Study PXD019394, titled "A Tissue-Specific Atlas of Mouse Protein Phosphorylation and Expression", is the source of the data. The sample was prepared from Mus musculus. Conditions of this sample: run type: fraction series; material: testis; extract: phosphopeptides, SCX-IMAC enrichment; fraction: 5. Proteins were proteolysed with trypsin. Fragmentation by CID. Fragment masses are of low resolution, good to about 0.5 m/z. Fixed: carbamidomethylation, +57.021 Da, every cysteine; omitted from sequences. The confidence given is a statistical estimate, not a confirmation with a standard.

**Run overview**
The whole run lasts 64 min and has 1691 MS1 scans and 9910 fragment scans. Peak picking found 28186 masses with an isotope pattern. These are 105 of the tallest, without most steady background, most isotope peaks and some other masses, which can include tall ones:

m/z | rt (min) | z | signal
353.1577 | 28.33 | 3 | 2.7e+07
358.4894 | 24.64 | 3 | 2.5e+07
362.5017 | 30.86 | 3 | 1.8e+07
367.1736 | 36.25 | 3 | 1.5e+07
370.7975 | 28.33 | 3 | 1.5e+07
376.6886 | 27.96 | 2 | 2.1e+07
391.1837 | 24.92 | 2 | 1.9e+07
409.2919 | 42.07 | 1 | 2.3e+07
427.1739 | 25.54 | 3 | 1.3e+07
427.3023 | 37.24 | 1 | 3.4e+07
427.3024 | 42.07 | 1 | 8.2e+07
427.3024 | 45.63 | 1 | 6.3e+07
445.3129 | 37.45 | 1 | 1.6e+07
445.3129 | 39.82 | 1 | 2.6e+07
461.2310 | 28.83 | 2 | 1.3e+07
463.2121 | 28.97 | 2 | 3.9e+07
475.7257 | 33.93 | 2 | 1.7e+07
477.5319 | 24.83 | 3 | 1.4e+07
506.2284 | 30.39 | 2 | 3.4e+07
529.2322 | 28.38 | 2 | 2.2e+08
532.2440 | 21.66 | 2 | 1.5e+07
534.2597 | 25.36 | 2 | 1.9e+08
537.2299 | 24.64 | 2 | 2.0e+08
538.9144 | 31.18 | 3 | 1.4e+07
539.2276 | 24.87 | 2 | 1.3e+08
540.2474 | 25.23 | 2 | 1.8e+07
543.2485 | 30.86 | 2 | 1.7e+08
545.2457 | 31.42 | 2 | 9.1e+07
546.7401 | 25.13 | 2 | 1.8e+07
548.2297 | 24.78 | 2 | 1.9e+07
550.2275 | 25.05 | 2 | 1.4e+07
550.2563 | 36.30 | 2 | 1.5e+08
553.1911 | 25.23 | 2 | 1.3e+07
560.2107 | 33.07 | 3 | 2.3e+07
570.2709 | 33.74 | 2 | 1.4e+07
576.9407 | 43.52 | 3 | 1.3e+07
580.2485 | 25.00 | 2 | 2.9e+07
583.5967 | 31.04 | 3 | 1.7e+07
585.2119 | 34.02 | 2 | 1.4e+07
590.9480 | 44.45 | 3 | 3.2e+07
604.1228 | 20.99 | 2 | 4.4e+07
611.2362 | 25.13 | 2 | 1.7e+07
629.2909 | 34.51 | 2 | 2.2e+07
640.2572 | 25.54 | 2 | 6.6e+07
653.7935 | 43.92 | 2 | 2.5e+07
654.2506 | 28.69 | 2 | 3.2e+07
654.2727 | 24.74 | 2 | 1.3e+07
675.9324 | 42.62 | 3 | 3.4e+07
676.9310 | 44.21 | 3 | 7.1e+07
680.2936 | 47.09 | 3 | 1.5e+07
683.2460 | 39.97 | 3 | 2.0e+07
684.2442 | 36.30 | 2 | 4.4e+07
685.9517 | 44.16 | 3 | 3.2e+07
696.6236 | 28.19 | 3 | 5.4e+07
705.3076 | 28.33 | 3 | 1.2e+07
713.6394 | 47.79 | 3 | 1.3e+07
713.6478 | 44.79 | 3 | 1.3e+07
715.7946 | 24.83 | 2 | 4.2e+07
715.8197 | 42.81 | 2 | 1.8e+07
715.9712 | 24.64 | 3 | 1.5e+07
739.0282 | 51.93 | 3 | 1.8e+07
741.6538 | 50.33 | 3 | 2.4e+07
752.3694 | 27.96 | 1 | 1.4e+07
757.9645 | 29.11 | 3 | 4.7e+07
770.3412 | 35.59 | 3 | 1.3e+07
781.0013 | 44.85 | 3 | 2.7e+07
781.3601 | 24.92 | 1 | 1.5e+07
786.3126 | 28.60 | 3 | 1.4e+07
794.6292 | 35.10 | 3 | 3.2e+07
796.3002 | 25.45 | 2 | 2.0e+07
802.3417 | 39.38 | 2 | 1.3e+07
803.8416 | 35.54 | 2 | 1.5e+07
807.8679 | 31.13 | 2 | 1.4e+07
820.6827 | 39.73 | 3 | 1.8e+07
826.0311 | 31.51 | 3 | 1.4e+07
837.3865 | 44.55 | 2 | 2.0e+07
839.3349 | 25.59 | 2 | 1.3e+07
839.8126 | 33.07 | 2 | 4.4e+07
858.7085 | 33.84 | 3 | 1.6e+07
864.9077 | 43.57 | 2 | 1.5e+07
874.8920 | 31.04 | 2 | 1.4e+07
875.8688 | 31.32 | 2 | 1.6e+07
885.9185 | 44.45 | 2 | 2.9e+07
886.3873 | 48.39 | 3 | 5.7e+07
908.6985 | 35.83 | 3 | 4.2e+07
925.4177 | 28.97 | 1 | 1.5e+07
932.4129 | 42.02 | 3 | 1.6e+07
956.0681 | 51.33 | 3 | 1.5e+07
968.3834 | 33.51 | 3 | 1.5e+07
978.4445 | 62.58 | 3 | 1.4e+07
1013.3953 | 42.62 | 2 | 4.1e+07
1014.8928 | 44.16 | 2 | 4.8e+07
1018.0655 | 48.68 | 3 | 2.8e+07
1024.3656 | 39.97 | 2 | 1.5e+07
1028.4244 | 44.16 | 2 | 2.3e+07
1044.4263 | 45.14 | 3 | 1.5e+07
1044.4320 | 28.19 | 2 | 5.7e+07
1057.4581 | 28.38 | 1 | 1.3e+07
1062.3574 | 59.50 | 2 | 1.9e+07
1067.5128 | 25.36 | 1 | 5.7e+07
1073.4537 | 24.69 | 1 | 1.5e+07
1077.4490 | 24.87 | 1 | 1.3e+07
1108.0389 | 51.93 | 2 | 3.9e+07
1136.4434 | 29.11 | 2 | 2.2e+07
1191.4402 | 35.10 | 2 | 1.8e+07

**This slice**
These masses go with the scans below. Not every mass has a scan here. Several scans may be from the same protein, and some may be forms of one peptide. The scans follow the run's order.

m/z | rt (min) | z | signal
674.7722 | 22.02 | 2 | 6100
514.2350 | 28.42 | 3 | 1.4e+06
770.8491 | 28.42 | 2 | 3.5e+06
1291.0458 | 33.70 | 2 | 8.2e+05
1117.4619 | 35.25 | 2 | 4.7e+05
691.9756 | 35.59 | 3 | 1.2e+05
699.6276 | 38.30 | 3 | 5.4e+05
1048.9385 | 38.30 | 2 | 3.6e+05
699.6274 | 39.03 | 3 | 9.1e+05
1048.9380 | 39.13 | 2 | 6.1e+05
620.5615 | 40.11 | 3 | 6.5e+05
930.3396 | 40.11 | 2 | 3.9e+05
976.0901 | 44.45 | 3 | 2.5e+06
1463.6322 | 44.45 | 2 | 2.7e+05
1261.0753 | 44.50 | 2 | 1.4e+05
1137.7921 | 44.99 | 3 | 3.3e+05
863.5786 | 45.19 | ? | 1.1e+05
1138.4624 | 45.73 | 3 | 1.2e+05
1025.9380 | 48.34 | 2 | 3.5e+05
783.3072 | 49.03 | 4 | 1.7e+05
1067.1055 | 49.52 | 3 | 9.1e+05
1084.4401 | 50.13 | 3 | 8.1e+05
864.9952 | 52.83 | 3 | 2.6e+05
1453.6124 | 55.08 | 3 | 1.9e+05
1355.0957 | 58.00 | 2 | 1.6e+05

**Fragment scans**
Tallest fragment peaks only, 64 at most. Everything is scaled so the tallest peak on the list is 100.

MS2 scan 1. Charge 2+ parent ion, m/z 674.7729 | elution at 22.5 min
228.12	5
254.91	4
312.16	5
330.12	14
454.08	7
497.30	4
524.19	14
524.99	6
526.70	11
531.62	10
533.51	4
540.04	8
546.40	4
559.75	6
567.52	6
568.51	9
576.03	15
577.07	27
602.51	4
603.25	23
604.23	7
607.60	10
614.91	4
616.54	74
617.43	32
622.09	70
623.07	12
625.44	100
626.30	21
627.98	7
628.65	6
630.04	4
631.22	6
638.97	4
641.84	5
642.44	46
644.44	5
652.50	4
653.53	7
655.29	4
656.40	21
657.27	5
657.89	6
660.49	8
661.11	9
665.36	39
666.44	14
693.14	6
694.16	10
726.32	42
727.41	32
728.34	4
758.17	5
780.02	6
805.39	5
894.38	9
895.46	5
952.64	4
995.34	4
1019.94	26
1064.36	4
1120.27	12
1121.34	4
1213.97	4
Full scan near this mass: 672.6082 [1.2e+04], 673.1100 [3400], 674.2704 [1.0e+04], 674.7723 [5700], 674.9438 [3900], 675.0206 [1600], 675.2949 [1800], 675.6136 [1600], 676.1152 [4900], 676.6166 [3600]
Sequence: ARPATASAPAT[Phospho]S[Phospho]S as its M+1 isotope, 60% / ARPATASAPATS[Phospho]S[Phospho] as its M+1 isotope, 35% / ARPATASAPAT[Phospho]SS[Phospho] as its M+1 isotope, 5%
Annotated peaks (first sequence): [(228.12, "b2"), (254.91, "y2-H2O"), (454.08, "y3"), (497.30, "b5"), (524.19, "y5-H3PO4"), (622.09, "y5"), (623.07, "y5 isotope"), (625.44, "precursor-H3PO4²⁺"), (655.29, "b7"), (665.36, "precursor-H2O²⁺"), (693.14, "y6"), (726.32, "b8"), (780.02, "y7"), (805.39, "b9-H2O"), (894.38, "b10"), (895.46, "b10 isotope"), (1120.27, "y11"), (1121.34, "y11 isotope")]

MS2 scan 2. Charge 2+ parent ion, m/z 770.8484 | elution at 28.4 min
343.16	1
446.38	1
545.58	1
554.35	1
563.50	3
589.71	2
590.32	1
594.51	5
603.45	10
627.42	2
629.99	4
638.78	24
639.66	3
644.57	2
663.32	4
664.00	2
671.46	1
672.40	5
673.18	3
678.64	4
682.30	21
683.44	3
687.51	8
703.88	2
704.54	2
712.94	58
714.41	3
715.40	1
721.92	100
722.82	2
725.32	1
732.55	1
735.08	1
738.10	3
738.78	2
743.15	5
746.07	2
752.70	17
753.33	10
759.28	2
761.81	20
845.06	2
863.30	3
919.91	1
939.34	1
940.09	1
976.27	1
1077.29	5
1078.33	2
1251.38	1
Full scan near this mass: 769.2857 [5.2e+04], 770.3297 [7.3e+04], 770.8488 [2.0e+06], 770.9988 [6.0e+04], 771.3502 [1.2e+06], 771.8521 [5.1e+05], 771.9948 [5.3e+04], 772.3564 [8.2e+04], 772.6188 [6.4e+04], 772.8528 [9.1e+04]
Sequence: S[Phospho]PAKTIT[Phospho]PQNAPR, 99%
Annotated peaks: [(589.71, "y11-H3PO4²⁺"), (603.45, "y10²⁺"), (638.78, "y11²⁺"), (682.30, "y6"), (683.44, "y6 isotope"), (687.51, "y12²⁺"), (721.92, "precursor-H3PO4²⁺"), (761.81, "precursor-H2O²⁺"), (863.30, "y7"), (1077.29, "y9"), (1078.33, "y9 isotope")]

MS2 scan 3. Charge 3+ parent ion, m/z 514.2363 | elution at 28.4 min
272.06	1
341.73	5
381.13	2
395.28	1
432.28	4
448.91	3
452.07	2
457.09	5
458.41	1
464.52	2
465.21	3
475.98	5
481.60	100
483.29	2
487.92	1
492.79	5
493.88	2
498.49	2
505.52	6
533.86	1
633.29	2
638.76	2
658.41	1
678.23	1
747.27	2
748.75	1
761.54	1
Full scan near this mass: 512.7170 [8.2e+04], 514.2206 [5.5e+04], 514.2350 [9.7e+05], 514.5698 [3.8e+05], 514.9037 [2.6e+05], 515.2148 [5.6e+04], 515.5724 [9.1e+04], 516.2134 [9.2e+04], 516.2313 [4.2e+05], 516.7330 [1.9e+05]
Sequence: S[Phospho]PAKTIT[Phospho]PQNAPR, 95%
Annotated peaks: [(341.73, "y6²⁺"), (432.28, "y7²⁺"), (457.09, "y4"), (481.60, "precursor-H3PO4³⁺")]

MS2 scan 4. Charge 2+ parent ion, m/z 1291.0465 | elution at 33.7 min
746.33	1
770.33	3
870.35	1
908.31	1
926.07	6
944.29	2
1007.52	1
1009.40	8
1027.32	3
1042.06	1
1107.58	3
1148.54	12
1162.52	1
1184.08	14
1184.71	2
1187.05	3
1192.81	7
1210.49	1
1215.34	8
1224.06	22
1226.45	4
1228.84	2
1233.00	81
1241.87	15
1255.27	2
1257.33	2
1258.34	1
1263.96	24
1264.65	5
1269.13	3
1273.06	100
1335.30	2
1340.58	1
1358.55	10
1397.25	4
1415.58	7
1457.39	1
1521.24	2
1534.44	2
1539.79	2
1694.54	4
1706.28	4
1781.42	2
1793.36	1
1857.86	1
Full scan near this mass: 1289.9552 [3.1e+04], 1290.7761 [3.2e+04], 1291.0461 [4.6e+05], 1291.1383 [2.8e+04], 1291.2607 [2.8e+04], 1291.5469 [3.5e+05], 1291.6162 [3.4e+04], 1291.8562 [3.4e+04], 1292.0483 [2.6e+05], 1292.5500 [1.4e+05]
Sequence: EQGTESRSS[Phospho]T[Phospho]PLPTVSSSAENTR, 20% / EQGTESRS[Phospho]ST[Phospho]PLPTVSSSAENTR, 10% / EQGTES[Phospho]RSST[Phospho]PLPTVSSSAENTR, 10% / EQGT[Phospho]ESRSST[Phospho]PLPTVSSSAENTR, 5% / something else, 55%
Annotated peaks (first sequence): [(944.29, "b9-H3PO4"), (1148.54, "y11"), (1226.45, "y22²⁺"), (1241.87, "precursor-H3PO4²⁺"), (1358.55, "y13"), (1415.58, "b12-H2O"), (1539.79, "y14")]

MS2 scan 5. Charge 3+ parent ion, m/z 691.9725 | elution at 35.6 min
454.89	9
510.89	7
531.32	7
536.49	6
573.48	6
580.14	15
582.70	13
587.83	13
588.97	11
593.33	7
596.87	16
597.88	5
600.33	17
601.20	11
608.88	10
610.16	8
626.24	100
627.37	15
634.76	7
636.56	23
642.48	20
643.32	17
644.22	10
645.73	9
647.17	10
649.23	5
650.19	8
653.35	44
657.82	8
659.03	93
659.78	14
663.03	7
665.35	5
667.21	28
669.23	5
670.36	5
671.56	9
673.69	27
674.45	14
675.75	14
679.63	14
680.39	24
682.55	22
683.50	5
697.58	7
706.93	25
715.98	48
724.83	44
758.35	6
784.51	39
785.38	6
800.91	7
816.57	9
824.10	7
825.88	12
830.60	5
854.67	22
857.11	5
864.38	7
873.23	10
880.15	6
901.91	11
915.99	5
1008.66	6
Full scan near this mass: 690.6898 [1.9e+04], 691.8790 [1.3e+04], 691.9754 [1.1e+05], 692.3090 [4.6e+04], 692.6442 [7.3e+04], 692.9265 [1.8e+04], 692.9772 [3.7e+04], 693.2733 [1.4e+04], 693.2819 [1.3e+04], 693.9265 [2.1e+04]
Sequence: AAGGS[Phospho]SQGS[Phospho]RASLSAPTVGPR, 30% / AAGGS[Phospho]S[Phospho]QGSRASLSAPTVGPR, 20% / AAGGS[Phospho]SQGSRAS[Phospho]LSAPTVGPR, 20% / AAGGSS[Phospho]QGS[Phospho]RASLSAPTVGPR, 5% / something else, 25%
Annotated peaks (first sequence): [(596.87, "b13-H3PO4²⁺"), (626.24, "y6"), (627.37, "y6 isotope"), (645.73, "b13²⁺"), (659.03, "precursor-H3PO4³⁺"), (675.75, "b15-H3PO4²⁺"), (680.39, "y7-NH3 or b14-H2O²⁺"), (697.58, "y7"), (715.98, "b15-H2O²⁺"), (724.83, "b15²⁺"), (784.51, "y8"), (785.38, "y8 isotope"), (825.88, "y16²⁺"), (873.23, "b18²⁺"), (901.91, "b19²⁺ or b20-H3PO4²⁺")]

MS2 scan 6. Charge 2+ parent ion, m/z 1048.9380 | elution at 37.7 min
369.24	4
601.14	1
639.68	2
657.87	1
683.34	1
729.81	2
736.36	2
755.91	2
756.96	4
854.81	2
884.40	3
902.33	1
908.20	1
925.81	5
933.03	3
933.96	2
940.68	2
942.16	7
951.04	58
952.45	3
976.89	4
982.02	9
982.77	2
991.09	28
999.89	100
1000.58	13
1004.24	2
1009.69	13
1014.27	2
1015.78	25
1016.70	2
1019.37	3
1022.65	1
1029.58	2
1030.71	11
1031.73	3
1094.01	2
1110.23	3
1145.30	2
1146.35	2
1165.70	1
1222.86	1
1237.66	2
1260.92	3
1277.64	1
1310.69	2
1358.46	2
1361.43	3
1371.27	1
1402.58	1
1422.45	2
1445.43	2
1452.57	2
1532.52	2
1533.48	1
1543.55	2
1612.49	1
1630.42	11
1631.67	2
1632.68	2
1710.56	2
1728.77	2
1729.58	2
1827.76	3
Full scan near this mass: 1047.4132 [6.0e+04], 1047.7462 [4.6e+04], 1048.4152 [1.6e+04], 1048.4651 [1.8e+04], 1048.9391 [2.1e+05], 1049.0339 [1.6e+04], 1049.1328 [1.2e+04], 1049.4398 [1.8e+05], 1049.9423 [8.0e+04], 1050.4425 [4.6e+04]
Sequence: RLS[Phospho]QSSYQDSESLS[Phospho]PPR, 25% / RLSQS[Phospho]SYQDSESLS[Phospho]PPR, 20% / RLS[Phospho]QSSYQDSES[Phospho]LSPPR, 15% / RLSQS[Phospho]SYQDSES[Phospho]LSPPR, 15% / something else, 25%
Annotated peaks (first sequence): [(369.24, "y3"), (736.36, "y6"), (884.40, "b7-H2O"), (952.45, "y8"), (999.89, "precursor-H3PO4²⁺"), (1030.71, "b8"), (1031.73, "b8 isotope"), (1145.30, "b9"), (1146.35, "b9 isotope"), (1361.43, "b11"), (1445.43, "y12"), (1543.55, "b13-H2O"), (1630.42, "b14-H3PO4"), (1710.56, "b14-H2O"), (1728.77, "b14"), (1827.76, "y15")]

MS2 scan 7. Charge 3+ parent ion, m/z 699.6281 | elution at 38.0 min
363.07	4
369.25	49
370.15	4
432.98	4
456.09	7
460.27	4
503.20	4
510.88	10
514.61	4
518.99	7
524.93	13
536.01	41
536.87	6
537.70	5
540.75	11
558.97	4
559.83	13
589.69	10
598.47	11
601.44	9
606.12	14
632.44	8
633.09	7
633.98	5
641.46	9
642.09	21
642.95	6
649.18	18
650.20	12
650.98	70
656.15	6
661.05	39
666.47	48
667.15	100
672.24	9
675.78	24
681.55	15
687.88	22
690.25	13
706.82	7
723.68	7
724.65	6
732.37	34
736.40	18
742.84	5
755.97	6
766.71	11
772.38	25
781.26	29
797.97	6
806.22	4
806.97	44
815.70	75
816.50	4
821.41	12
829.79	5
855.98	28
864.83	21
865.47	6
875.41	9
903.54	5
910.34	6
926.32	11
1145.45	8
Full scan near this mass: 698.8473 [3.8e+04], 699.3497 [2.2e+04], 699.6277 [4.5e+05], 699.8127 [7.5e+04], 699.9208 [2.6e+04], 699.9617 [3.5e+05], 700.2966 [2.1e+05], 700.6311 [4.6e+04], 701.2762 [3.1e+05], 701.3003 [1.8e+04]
Sequence: RLSQSSYQDS[Phospho]ESLS[Phospho]PPR, 30% / RLSQSS[Phospho]YQDSESLS[Phospho]PPR, 25% / RLSQS[Phospho]SYQDSESLS[Phospho]PPR, 20% / RLS[Phospho]QSSYQDSESLS[Phospho]PPR, 20%
Annotated peaks (first sequence): [(369.25, "y3"), (370.15, "y3 isotope"), (536.01, "y4"), (536.87, "y4 isotope"), (632.44, "b11-H3PO4²⁺"), (649.18, "y5"), (667.15, "precursor-H3PO4³⁺"), (672.24, "b11-H2O²⁺"), (675.78, "b12-H3PO4²⁺"), (681.55, "b11²⁺"), (732.37, "b13-H3PO4²⁺"), (736.40, "y6"), (772.38, "b13-H2O²⁺"), (781.26, "b13²⁺"), (806.97, "y13²⁺"), (815.70, "b14-H3PO4²⁺"), (855.98, "b14-H2O²⁺"), (864.83, "b14²⁺ or b15-H3PO4²⁺")]

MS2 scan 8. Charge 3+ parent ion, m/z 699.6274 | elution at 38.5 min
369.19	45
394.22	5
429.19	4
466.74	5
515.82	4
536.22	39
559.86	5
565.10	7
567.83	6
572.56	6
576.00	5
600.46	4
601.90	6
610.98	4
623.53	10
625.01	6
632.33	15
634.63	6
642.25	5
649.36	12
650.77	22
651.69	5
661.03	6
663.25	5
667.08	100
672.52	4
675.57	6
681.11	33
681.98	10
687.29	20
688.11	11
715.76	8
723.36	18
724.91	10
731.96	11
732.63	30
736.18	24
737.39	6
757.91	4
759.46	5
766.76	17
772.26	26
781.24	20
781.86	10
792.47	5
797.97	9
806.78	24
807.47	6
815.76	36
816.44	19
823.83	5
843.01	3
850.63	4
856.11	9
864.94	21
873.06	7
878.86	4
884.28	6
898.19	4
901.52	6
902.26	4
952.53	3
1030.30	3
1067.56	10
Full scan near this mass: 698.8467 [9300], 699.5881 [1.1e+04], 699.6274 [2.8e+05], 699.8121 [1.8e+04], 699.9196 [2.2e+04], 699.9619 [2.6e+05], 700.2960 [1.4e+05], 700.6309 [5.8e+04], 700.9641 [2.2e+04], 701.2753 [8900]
Sequence: RLS[Phospho]QSSYQDSESLS[Phospho]PPR, 35% / RLSQSS[Phospho]YQDSESLS[Phospho]PPR, 30% / RLSQS[Phospho]SYQDSESLS[Phospho]PPR, 30%
Annotated peaks (first sequence): [(369.19, "y3"), (466.74, "b8-H3PO4²⁺"), (515.82, "b8²⁺"), (536.22, "y4"), (565.10, "b4"), (567.83, "b10-H3PO4²⁺"), (632.33, "b11-H3PO4²⁺ or y5-NH3"), (649.36, "y5"), (667.08, "precursor-H3PO4³⁺"), (681.11, "b11²⁺"), (715.76, "b12-H2O²⁺"), (723.36, "y12²⁺"), (724.91, "b12²⁺"), (732.63, "b13-H3PO4²⁺"), (736.18, "y6"), (766.76, "y13²⁺"), (781.24, "b13²⁺"), (815.76, "b14-H3PO4²⁺"), (864.94, "b14²⁺"), (902.26, "b7"), (952.53, "y8"), (1030.30, "b8"), (1067.56, "y9")]

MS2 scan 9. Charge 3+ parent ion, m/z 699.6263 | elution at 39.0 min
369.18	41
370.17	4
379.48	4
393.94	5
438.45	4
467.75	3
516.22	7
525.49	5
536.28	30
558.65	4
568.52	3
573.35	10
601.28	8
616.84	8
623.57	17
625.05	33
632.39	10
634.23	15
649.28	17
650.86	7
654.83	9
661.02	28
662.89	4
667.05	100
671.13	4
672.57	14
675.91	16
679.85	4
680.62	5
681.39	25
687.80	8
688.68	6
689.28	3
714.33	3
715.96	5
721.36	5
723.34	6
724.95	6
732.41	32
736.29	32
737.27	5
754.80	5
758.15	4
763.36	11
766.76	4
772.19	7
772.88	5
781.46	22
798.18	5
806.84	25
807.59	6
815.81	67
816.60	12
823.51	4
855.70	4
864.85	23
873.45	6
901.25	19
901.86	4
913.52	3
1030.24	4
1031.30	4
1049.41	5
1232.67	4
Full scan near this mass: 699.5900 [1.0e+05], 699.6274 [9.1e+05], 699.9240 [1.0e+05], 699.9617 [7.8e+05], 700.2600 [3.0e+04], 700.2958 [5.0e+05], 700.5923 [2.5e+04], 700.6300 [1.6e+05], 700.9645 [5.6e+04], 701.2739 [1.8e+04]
Sequence: RLSQSS[Phospho]YQDSESLS[Phospho]PPR, 40% / RLS[Phospho]QSSYQDSESLS[Phospho]PPR, 30% / RLSQSSYQDS[Phospho]ESLS[Phospho]PPR, 15% / RLSQS[Phospho]SYQDSESLS[Phospho]PPR, 10%
Annotated peaks (first sequence): [(369.18, "y3"), (536.28, "y4"), (573.35, "b9²⁺"), (616.84, "b10²⁺"), (632.39, "b11-H3PO4²⁺ or y5-NH3"), (649.28, "y5"), (667.05, "precursor-H3PO4³⁺"), (675.91, "b12-H3PO4²⁺"), (679.85, "y11²⁺"), (681.39, "b11²⁺"), (714.33, "y12-H3PO4²⁺"), (721.36, "b6-H2O"), (724.95, "b12²⁺"), (732.41, "b13-H3PO4²⁺"), (736.29, "y6"), (737.27, "y6 isotope"), (763.36, "y12²⁺"), (781.46, "b13²⁺"), (806.84, "y13²⁺"), (815.81, "b14-H3PO4²⁺"), (864.85, "b14²⁺ or b15-H3PO4²⁺")]

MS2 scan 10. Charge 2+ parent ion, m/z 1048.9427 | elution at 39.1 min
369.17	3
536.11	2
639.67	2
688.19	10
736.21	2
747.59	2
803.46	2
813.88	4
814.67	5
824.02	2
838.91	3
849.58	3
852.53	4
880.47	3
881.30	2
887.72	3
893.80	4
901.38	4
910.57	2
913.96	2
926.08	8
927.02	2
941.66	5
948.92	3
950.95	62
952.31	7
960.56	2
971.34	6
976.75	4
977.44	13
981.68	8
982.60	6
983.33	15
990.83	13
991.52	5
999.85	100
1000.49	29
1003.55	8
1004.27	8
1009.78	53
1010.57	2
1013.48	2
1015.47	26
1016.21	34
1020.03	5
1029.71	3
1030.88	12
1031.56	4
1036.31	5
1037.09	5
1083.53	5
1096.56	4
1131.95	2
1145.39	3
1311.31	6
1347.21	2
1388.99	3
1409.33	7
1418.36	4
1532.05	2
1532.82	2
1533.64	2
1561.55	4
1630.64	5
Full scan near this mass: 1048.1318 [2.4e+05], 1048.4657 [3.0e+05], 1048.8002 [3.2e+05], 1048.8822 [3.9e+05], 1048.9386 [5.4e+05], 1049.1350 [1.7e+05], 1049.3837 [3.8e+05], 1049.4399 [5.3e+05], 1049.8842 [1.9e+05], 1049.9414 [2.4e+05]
Sequence: RLS[Phospho]QSSYQDSESLS[Phospho]PPR, 40% / RLSQS[Phospho]SYQDSESLS[Phospho]PPR, 30% / RLSQSS[Phospho]YQDSESLS[Phospho]PPR, 20% / RLSQSSY[Phospho]QDSESLS[Phospho]PPR, 10%
Annotated peaks (first sequence): [(369.17, "y3"), (536.11, "y4"), (736.21, "y6"), (952.31, "y8"), (999.85, "precursor-H3PO4²⁺"), (1013.48, "b8-NH3"), (1145.39, "b9"), (1533.64, "a13"), (1561.55, "b13"), (1630.64, "b14-H3PO4")]

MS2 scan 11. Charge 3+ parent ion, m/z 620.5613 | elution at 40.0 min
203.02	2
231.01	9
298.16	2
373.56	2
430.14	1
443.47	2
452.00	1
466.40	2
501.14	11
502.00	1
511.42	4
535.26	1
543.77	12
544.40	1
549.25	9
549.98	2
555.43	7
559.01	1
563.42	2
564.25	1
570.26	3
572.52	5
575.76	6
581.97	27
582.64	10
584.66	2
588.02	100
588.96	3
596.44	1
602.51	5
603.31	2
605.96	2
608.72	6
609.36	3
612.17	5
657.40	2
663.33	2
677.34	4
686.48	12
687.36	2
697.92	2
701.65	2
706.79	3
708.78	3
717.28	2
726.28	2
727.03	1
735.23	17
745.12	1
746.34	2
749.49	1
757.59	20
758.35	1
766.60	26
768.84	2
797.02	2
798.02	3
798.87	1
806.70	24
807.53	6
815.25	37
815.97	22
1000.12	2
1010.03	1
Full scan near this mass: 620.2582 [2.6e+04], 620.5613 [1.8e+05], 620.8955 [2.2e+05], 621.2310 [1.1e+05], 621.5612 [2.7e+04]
Sequence: TECGSTGS[Phospho]PASS[Phospho]FHFK, 30% / TECGST[Phospho]GSPASS[Phospho]FHFK, 20% / TECGSTGS[Phospho]PAS[Phospho]SFHFK, 15% / TECGST[Phospho]GS[Phospho]PASSFHFK, 15% / something else, 20%
Annotated peaks (first sequence): [(231.01, "b2"), (501.14, "y8²⁺"), (549.25, "b11-H2O²⁺"), (588.02, "precursor-H3PO4³⁺"), (686.48, "y13-H3PO4²⁺"), (726.28, "y13-H2O²⁺"), (735.23, "y13²⁺ or b14-H3PO4²⁺"), (766.60, "y14-H3PO4²⁺"), (806.70, "y14-H2O²⁺ or y14-NH3²⁺"), (815.25, "y14²⁺")]

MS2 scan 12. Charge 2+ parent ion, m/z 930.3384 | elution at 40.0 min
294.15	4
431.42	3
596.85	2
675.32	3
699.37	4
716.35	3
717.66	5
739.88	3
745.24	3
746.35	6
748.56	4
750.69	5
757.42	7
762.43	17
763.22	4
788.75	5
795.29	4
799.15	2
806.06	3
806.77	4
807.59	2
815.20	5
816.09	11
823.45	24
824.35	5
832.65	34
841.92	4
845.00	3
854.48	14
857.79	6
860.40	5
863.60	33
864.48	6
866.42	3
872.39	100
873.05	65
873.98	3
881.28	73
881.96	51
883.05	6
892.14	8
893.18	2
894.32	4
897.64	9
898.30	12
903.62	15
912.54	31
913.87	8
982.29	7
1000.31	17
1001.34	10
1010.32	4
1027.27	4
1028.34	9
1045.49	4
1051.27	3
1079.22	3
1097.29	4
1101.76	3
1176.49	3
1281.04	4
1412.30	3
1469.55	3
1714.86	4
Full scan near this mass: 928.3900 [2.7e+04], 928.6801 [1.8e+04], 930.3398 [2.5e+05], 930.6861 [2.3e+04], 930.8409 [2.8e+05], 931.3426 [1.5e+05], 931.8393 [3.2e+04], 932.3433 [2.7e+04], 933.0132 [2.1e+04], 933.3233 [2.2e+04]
Sequence: TECGS[Phospho]TGSPASS[Phospho]FHFK, 30% / TECGSTGS[Phospho]PASS[Phospho]FHFK, 30% / TECGST[Phospho]GSPASS[Phospho]FHFK, 15% / TECGS[Phospho]TGSPAS[Phospho]SFHFK, 10% / something else, 15%
Annotated peaks (first sequence): [(294.15, "y2"), (431.42, "y3"), (675.32, "b7-H3PO4"), (716.35, "b6"), (762.43, "b8-H3PO4"), (832.65, "y6"), (860.40, "b8"), (881.28, "precursor-H3PO4²⁺"), (903.62, "y7"), (1000.31, "y8 or a10"), (1010.32, "b10-H2O"), (1028.34, "b10"), (1469.55, "y13")]

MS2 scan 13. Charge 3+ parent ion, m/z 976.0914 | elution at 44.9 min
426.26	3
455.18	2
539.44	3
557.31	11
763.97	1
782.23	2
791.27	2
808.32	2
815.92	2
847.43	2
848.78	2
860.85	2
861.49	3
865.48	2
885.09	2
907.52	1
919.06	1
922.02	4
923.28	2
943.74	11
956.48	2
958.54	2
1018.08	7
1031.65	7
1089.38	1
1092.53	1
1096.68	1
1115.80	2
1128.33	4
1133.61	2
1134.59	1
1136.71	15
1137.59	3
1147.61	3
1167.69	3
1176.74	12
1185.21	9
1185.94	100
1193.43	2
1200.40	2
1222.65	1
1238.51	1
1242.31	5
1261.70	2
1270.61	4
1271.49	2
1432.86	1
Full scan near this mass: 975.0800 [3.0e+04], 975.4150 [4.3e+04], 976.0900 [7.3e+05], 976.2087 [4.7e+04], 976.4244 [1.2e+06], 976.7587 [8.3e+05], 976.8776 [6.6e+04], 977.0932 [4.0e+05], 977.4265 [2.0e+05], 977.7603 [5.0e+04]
Sequence: TGDLGIPPNPEDRS[Phospho]PS[Phospho]PEPIYNSEGK, 85% / something else, 15%
Annotated peaks: [(426.26, "b5-H2O"), (557.31, "b6"), (848.78, "b16-H3PO4²⁺"), (943.74, "precursor-H3PO4³⁺"), (1031.65, "y17²⁺"), (1133.61, "y10"), (1134.59, "y10 isotope"), (1136.71, "y20-H3PO4²⁺ or y19²⁺"), (1176.74, "y20-H2O²⁺"), (1185.94, "y20²⁺"), (1242.31, "y21²⁺"), (1261.70, "y22-H2O²⁺"), (1270.61, "y22²⁺")]

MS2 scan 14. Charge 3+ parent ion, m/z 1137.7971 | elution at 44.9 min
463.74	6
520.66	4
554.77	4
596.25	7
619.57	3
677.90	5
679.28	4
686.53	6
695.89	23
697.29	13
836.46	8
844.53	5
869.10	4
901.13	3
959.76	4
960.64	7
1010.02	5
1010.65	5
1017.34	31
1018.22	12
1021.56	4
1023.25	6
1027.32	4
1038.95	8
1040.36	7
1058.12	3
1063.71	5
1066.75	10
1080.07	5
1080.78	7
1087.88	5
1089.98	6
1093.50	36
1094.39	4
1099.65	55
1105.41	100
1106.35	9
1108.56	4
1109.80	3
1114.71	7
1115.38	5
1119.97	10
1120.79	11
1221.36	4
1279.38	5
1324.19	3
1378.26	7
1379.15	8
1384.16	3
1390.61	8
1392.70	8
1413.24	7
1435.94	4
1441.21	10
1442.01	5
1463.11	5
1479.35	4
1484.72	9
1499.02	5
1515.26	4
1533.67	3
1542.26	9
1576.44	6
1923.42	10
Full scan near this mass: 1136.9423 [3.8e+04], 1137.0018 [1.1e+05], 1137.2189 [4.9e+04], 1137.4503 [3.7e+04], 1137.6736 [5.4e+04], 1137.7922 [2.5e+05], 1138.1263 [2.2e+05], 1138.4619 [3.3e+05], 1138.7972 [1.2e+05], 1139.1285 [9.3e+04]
Sequence: LSENSGDENMSDVTFDS[Phospho]LPSS[Phospho]PSSATPHSQK, 45% / LSENSGDENMSDVT[Phospho]FDSLPSS[Phospho]PSSATPHSQK, 15% / LSENSGDENMSDVTFDS[Phospho]LPSSPS[Phospho]SATPHSQK, 10% / something else, 30%
Annotated peaks (first sequence): [(554.77, "y11-H3PO4²⁺"), (596.25, "y5"), (695.89, "y13²⁺"), (697.29, "y6"), (844.53, "y16-H3PO4²⁺"), (1017.34, "y18²⁺"), (1021.56, "y10-H2O"), (1066.75, "y19²⁺"), (1105.41, "precursor-H3PO4³⁺"), (1108.56, "y11-H3PO4"), (1279.38, "b12"), (1390.61, "y13"), (1441.21, "y26²⁺"), (1479.35, "b14"), (1484.72, "y27²⁺")]

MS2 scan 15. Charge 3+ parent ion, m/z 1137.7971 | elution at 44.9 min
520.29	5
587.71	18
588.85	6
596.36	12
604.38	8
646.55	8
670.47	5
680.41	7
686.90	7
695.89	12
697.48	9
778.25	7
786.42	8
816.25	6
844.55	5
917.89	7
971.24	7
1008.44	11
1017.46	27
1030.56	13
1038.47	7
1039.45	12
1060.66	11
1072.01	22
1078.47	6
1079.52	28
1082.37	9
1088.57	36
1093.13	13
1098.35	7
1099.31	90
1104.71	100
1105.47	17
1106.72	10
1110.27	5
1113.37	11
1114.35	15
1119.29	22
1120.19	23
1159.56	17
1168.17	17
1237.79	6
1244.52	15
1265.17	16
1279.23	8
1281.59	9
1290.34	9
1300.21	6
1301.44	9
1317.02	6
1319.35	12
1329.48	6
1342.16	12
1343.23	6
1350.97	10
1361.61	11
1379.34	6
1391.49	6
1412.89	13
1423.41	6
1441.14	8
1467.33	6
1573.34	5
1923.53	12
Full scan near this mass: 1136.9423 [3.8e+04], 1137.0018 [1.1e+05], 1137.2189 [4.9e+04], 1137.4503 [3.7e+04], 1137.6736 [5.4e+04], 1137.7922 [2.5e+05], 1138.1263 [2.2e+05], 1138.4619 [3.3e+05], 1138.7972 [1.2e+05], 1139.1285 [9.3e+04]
Sequence: LSENSGDENMSDVTFDS[Phospho]LPSS[Phospho]PSSATPHSQK, 65% / LSENSGDENMSDVTFDS[Phospho]LPS[Phospho]SPSSATPHSQK, 15% / something else, 20%
Annotated peaks (first sequence): [(520.29, "y10²⁺"), (596.36, "y5"), (680.41, "y6-NH3"), (695.89, "y13²⁺"), (697.48, "y6"), (844.55, "y16-H3PO4²⁺"), (917.89, "y17-H3PO4²⁺"), (1008.44, "y18-H2O²⁺"), (1017.46, "y18²⁺"), (1039.45, "y10"), (1104.71, "precursor-H3PO4³⁺"), (1119.29, "y21-H3PO4²⁺"), (1168.17, "y21²⁺"), (1281.59, "y23-H2O²⁺"), (1290.34, "y23²⁺"), (1361.61, "b13-NH3"), (1412.89, "y25²⁺"), (1441.14, "y26²⁺")]

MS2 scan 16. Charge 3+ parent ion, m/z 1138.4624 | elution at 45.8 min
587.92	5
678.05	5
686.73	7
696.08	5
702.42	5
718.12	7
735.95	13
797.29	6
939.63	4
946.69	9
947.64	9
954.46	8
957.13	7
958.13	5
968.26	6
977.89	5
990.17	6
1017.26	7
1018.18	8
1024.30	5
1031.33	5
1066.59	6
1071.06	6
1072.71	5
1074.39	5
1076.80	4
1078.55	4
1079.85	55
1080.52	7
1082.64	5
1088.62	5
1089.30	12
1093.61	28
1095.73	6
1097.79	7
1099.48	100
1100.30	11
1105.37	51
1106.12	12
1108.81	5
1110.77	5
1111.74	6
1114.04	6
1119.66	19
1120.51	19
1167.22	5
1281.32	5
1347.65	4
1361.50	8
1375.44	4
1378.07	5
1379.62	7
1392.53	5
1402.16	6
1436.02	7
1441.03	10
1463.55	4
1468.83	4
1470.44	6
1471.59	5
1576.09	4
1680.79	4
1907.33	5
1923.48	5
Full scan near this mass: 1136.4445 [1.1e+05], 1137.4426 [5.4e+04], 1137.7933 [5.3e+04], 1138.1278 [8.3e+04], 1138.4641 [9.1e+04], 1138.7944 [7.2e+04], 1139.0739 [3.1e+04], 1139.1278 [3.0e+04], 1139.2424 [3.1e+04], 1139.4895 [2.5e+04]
Sequence: LSENSGDENMSDVTFDSLPSS[Phospho]PSSAT[Phospho]PHSQK as its M+2 isotope, 25% / LSENSGDENMSDVTFDSLPSS[Phospho]PSSATPHS[Phospho]QK as its M+2 isotope, 10% / LSENSGDENMSDVTFDSLPS[Phospho]SPSSAT[Phospho]PHSQK as its M+2 isotope, 10% / LSENSGDENMSDVTFDSLPSS[Phospho]PSS[Phospho]ATPHSQK as its M+2 isotope, 10% / something else, 45%
Annotated peaks (first sequence): [(735.95, "y13²⁺"), (1105.37, "precursor-H3PO4³⁺"), (1119.66, "y10"), (1361.50, "b13-NH3"), (1441.03, "y26²⁺"), (1470.44, "y13"), (1471.59, "y13 isotope")]

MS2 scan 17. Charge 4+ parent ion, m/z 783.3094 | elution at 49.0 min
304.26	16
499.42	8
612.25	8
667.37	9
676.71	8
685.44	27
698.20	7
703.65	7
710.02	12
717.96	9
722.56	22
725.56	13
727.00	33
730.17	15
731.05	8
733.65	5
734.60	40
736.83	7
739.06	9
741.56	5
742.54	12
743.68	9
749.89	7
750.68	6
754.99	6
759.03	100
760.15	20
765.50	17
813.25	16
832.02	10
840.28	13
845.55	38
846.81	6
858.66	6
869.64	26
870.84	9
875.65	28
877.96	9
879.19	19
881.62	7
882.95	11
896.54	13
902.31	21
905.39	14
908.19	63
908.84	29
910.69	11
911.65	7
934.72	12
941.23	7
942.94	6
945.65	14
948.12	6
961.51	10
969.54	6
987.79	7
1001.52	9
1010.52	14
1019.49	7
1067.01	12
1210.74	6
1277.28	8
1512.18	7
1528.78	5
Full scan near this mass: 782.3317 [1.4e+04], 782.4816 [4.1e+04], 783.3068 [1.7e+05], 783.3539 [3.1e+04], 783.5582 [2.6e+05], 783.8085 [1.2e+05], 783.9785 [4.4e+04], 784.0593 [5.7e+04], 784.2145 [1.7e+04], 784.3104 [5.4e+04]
Sequence: not identified

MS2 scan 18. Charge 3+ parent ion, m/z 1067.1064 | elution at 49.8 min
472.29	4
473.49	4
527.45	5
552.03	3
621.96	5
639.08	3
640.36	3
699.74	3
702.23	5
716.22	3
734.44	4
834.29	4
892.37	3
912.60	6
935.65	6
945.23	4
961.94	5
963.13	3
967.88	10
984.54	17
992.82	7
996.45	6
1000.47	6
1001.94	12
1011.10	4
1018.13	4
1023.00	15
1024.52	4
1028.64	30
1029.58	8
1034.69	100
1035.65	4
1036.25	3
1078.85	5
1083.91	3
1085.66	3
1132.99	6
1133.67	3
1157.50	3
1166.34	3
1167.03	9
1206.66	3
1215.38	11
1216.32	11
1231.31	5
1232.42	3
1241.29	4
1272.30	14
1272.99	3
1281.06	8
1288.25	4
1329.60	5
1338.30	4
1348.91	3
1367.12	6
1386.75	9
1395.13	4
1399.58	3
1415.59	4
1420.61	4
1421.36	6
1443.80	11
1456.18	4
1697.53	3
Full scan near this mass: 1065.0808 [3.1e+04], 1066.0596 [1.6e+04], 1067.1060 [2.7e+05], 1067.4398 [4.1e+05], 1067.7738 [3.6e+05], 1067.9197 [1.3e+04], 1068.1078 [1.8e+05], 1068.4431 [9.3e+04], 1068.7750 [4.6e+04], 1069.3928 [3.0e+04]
Sequence: LSLNNDIFEADS[Phospho]DS[Phospho]DQQSDTKEDISPR, 45% / LSLNNDIFEADSDS[Phospho]DQQS[Phospho]DTKEDISPR, 20% / LSLNNDIFEADS[Phospho]DSDQQS[Phospho]DTKEDISPR, 10% / something else, 25%
Annotated peaks (first sequence): [(472.29, "y4"), (640.36, "b6-NH3"), (716.22, "y6"), (935.65, "y16-H3PO4²⁺"), (967.88, "y25-H3PO4³⁺"), (984.54, "y16²⁺"), (992.82, "y17-H3PO4²⁺"), (1028.64, "y18-H3PO4²⁺ or b9-H2O"), (1034.69, "precursor-H3PO4³⁺"), (1078.85, "b19-H3PO4²⁺"), (1215.38, "y20²⁺"), (1272.30, "y21²⁺"), (1329.60, "y22²⁺"), (1386.75, "y23²⁺"), (1399.58, "b12"), (1415.59, "b25-H3PO4²⁺"), (1443.80, "y24²⁺")]

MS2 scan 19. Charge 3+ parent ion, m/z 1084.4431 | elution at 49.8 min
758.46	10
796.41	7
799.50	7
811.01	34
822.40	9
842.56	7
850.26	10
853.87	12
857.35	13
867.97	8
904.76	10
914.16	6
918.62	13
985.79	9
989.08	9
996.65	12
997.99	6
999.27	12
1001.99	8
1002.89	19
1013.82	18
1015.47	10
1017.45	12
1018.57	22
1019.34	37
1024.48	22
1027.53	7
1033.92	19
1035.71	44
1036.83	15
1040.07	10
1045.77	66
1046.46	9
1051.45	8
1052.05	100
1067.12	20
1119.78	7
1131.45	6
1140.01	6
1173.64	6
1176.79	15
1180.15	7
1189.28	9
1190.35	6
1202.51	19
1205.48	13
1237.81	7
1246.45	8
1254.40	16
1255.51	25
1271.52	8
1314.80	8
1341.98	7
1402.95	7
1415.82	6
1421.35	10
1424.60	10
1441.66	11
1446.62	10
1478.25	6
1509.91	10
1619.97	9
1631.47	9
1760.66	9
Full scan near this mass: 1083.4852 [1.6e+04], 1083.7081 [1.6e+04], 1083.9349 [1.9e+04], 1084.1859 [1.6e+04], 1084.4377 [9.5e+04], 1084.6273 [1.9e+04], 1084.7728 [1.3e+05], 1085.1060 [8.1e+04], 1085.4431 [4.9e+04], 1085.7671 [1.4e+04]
Sequence: YKDS[Phospho]TSLDQSPTDIPVHEDDALS[Phospho]EWNE, 35% / YKDSTS[Phospho]LDQSPTDIPVHEDDALS[Phospho]EWNE, 20% / YKDST[Phospho]SLDQSPTDIPVHEDDALS[Phospho]EWNE, 15% / Y[Phospho]KDSTSLDQSPTDIPVHEDDALS[Phospho]EWNE, 5% / something else, 25%
Annotated peaks (first sequence): [(811.01, "y13²⁺"), (857.35, "y6"), (1018.57, "y18-H3PO4²⁺"), (1035.71, "b26³⁺"), (1052.05, "precursor-H3PO4³⁺"), (1131.45, "y19²⁺"), (1140.01, "y20-H3PO4²⁺"), (1180.15, "y20-H2O²⁺"), (1205.48, "b10"), (1254.40, "b22²⁺"), (1402.95, "b24²⁺"), (1424.60, "y11"), (1446.62, "b25-H3PO4²⁺")]

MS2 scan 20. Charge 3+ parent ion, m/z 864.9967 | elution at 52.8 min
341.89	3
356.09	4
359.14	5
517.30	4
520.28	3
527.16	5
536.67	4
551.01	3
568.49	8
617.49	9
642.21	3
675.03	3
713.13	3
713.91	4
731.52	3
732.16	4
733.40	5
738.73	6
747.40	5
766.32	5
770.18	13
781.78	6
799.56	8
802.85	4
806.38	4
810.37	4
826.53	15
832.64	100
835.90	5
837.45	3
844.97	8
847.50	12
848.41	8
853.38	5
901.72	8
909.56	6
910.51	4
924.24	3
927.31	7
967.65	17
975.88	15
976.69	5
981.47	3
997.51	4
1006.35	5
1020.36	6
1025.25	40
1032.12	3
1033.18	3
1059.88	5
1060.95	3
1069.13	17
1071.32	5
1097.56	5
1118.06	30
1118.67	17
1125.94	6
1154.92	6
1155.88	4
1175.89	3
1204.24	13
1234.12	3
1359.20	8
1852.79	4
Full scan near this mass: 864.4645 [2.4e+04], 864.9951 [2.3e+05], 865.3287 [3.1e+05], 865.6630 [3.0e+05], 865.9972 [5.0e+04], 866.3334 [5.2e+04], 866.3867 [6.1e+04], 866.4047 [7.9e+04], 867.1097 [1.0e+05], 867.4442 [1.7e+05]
Sequence: ADGDWDDQEVLDYFS[Phospho]DKES[Phospho]AK, 98%
Annotated peaks: [(359.14, "b4"), (527.16, "b5-H2O"), (617.49, "y9²⁺"), (826.53, "b14-H2O²⁺ or y7-H3PO4"), (832.64, "precursor-H3PO4³⁺"), (924.24, "y7"), (927.31, "b16-H3PO4²⁺"), (967.65, "y15²⁺ or b16-H2O²⁺"), (975.88, "y16-H3PO4²⁺"), (1025.25, "y16²⁺"), (1069.13, "y17-H3PO4²⁺"), (1071.32, "y8"), (1118.06, "y17²⁺"), (1154.92, "y19-H3PO4²⁺"), (1204.24, "y19²⁺")]

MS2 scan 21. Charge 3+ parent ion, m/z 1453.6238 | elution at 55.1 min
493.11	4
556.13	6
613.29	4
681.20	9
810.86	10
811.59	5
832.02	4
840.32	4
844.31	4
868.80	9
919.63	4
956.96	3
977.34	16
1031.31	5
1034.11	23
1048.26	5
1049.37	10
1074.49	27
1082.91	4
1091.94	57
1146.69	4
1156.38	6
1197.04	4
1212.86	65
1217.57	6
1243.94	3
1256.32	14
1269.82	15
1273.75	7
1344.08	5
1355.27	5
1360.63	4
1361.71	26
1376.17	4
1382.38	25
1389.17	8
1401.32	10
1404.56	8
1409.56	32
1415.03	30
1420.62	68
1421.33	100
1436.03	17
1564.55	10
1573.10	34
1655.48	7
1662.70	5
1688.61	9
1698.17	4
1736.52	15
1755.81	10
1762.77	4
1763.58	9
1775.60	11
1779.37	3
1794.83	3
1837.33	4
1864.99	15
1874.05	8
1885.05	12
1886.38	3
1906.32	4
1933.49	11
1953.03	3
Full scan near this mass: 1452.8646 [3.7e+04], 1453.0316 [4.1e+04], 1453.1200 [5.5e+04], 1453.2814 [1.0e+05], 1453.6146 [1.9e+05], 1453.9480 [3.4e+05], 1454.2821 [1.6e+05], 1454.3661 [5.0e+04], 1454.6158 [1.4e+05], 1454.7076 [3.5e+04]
Sequence: YIESPLESES[Phospho]PNDS[Phospho]LILEDDSEDFISDNREEN[Deamidated]QNVR, 30% / YIESPLESES[Phospho]PNDS[Phospho]LILEDDSEDFISDNREENQN[Deamidated]VR, 25% / YIESPLESES[Phospho]PNDS[Phospho]LILEDDSEDFISDN[Deamidated]REENQNVR, 25% / YIESPLESES[Phospho]PNDS[Phospho]LILEDDSEDFISDNREENQ[Deamidated]NVR, 5%
Annotated peaks (first sequence): [(493.11, "b4"), (613.29, "y5-H2O"), (681.20, "y11²⁺"), (811.59, "y13²⁺"), (868.80, "y14²⁺"), (919.63, "b8"), (977.34, "y16²⁺"), (1082.91, "y18-H2O²⁺"), (1091.94, "y18²⁺"), (1146.69, "b19²⁺"), (1156.38, "y19²⁺"), (1212.86, "y20²⁺"), (1269.82, "y21²⁺"), (1361.71, "y11 or y34³⁺"), (1409.56, "y23²⁺"), (1421.33, "precursor-H3PO4³⁺"), (1573.10, "y26²⁺"), (1736.52, "y14"), (1864.99, "b31²⁺"), (1885.05, "y32-H3PO4²⁺ or y31²⁺"), (1953.03, "y16")]

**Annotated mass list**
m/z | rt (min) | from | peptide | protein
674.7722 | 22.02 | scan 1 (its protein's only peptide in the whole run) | ARPATASAPAT[Phospho]S[Phospho]S as its M+1 isotope (site uncertain) | Nsmce3 (rests on one peptide)
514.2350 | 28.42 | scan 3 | S[Phospho]PAKTIT[Phospho]PQNAPR | Bclaf1
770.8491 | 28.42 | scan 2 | S[Phospho]PAKTIT[Phospho]PQNAPR | Bclaf1
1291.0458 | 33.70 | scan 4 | EQGTESRSS[Phospho]T[Phospho]PLPTVSSSAENTR (only a guess) | Tmpo, if the peptide is right
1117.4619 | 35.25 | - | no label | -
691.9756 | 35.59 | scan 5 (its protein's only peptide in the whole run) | AAGGS[Phospho]SQGS[Phospho]RASLSAPTVGPR (only a guess) | Nsmce3, if the peptide is right (rests on one peptide)
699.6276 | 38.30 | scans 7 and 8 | RLS[Phospho]QSSYQDSESLS[Phospho]PPR (site uncertain) | Tmpo
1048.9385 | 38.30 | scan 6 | RLS[Phospho]QSSYQDSESLS[Phospho]PPR (only a guess) | Tmpo, if the peptide is right
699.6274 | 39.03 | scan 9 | RLSQSS[Phospho]YQDSESLS[Phospho]PPR (site uncertain) | Tmpo
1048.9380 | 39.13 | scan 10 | RLS[Phospho]QSSYQDSESLS[Phospho]PPR (site uncertain) | Tmpo
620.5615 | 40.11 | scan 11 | TECGSTGS[Phospho]PASS[Phospho]FHFK (only a guess) | Eef2k, if the peptide is right
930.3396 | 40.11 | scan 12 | TECGS[Phospho]TGSPASS[Phospho]FHFK (site uncertain) | Eef2k
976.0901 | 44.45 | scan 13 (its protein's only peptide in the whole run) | TGDLGIPPNPEDRS[Phospho]PS[Phospho]PEPIYNSEGK | Sf1 (rests on one peptide)
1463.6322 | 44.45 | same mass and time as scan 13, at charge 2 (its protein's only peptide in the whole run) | TGDLGIPPNPEDRS[Phospho]PS[Phospho]PEPIYNSEGK | Sf1 (rests on one peptide)
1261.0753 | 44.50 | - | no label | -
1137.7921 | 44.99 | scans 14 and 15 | LSENSGDENMSDVTFDS[Phospho]LPSS[Phospho]PSSATPHSQK (uncertain) | Eef2k, if the peptide is right
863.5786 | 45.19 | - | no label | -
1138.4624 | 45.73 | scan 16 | LSENSGDENMSDVTFDSLPSS[Phospho]PSSAT[Phospho]PHSQK as its M+2 isotope (only a guess) | Eef2k, if the peptide is right
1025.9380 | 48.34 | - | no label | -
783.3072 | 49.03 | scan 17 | no label | -
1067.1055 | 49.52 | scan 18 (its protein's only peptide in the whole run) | LSLNNDIFEADS[Phospho]DS[Phospho]DQQSDTKEDISPR (only a guess) | Mphosph8, if the peptide is right (rests on one peptide)
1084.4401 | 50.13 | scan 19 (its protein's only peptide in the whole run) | YKDS[Phospho]TSLDQSPTDIPVHEDDALS[Phospho]EWNE (only a guess) | Spaca1, if the peptide is right (rests on one peptide)
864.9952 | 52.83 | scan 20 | ADGDWDDQEVLDYFS[Phospho]DKES[Phospho]AK | Bclaf1
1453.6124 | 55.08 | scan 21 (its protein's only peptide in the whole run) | YIESPLESES[Phospho]PNDS[Phospho]LILEDDSEDFISDNREEN[Deamidated]QNVR (uncertain) | Mphosph8 (rests on one peptide)
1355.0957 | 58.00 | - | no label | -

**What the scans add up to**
- Scans 2, 3 and 20: 2 peptides of Bcl-2-associated transcription factor 1 (Bclaf1, Q8K019). These scans cover residues 299-311 and 369-389 of its 919 residues.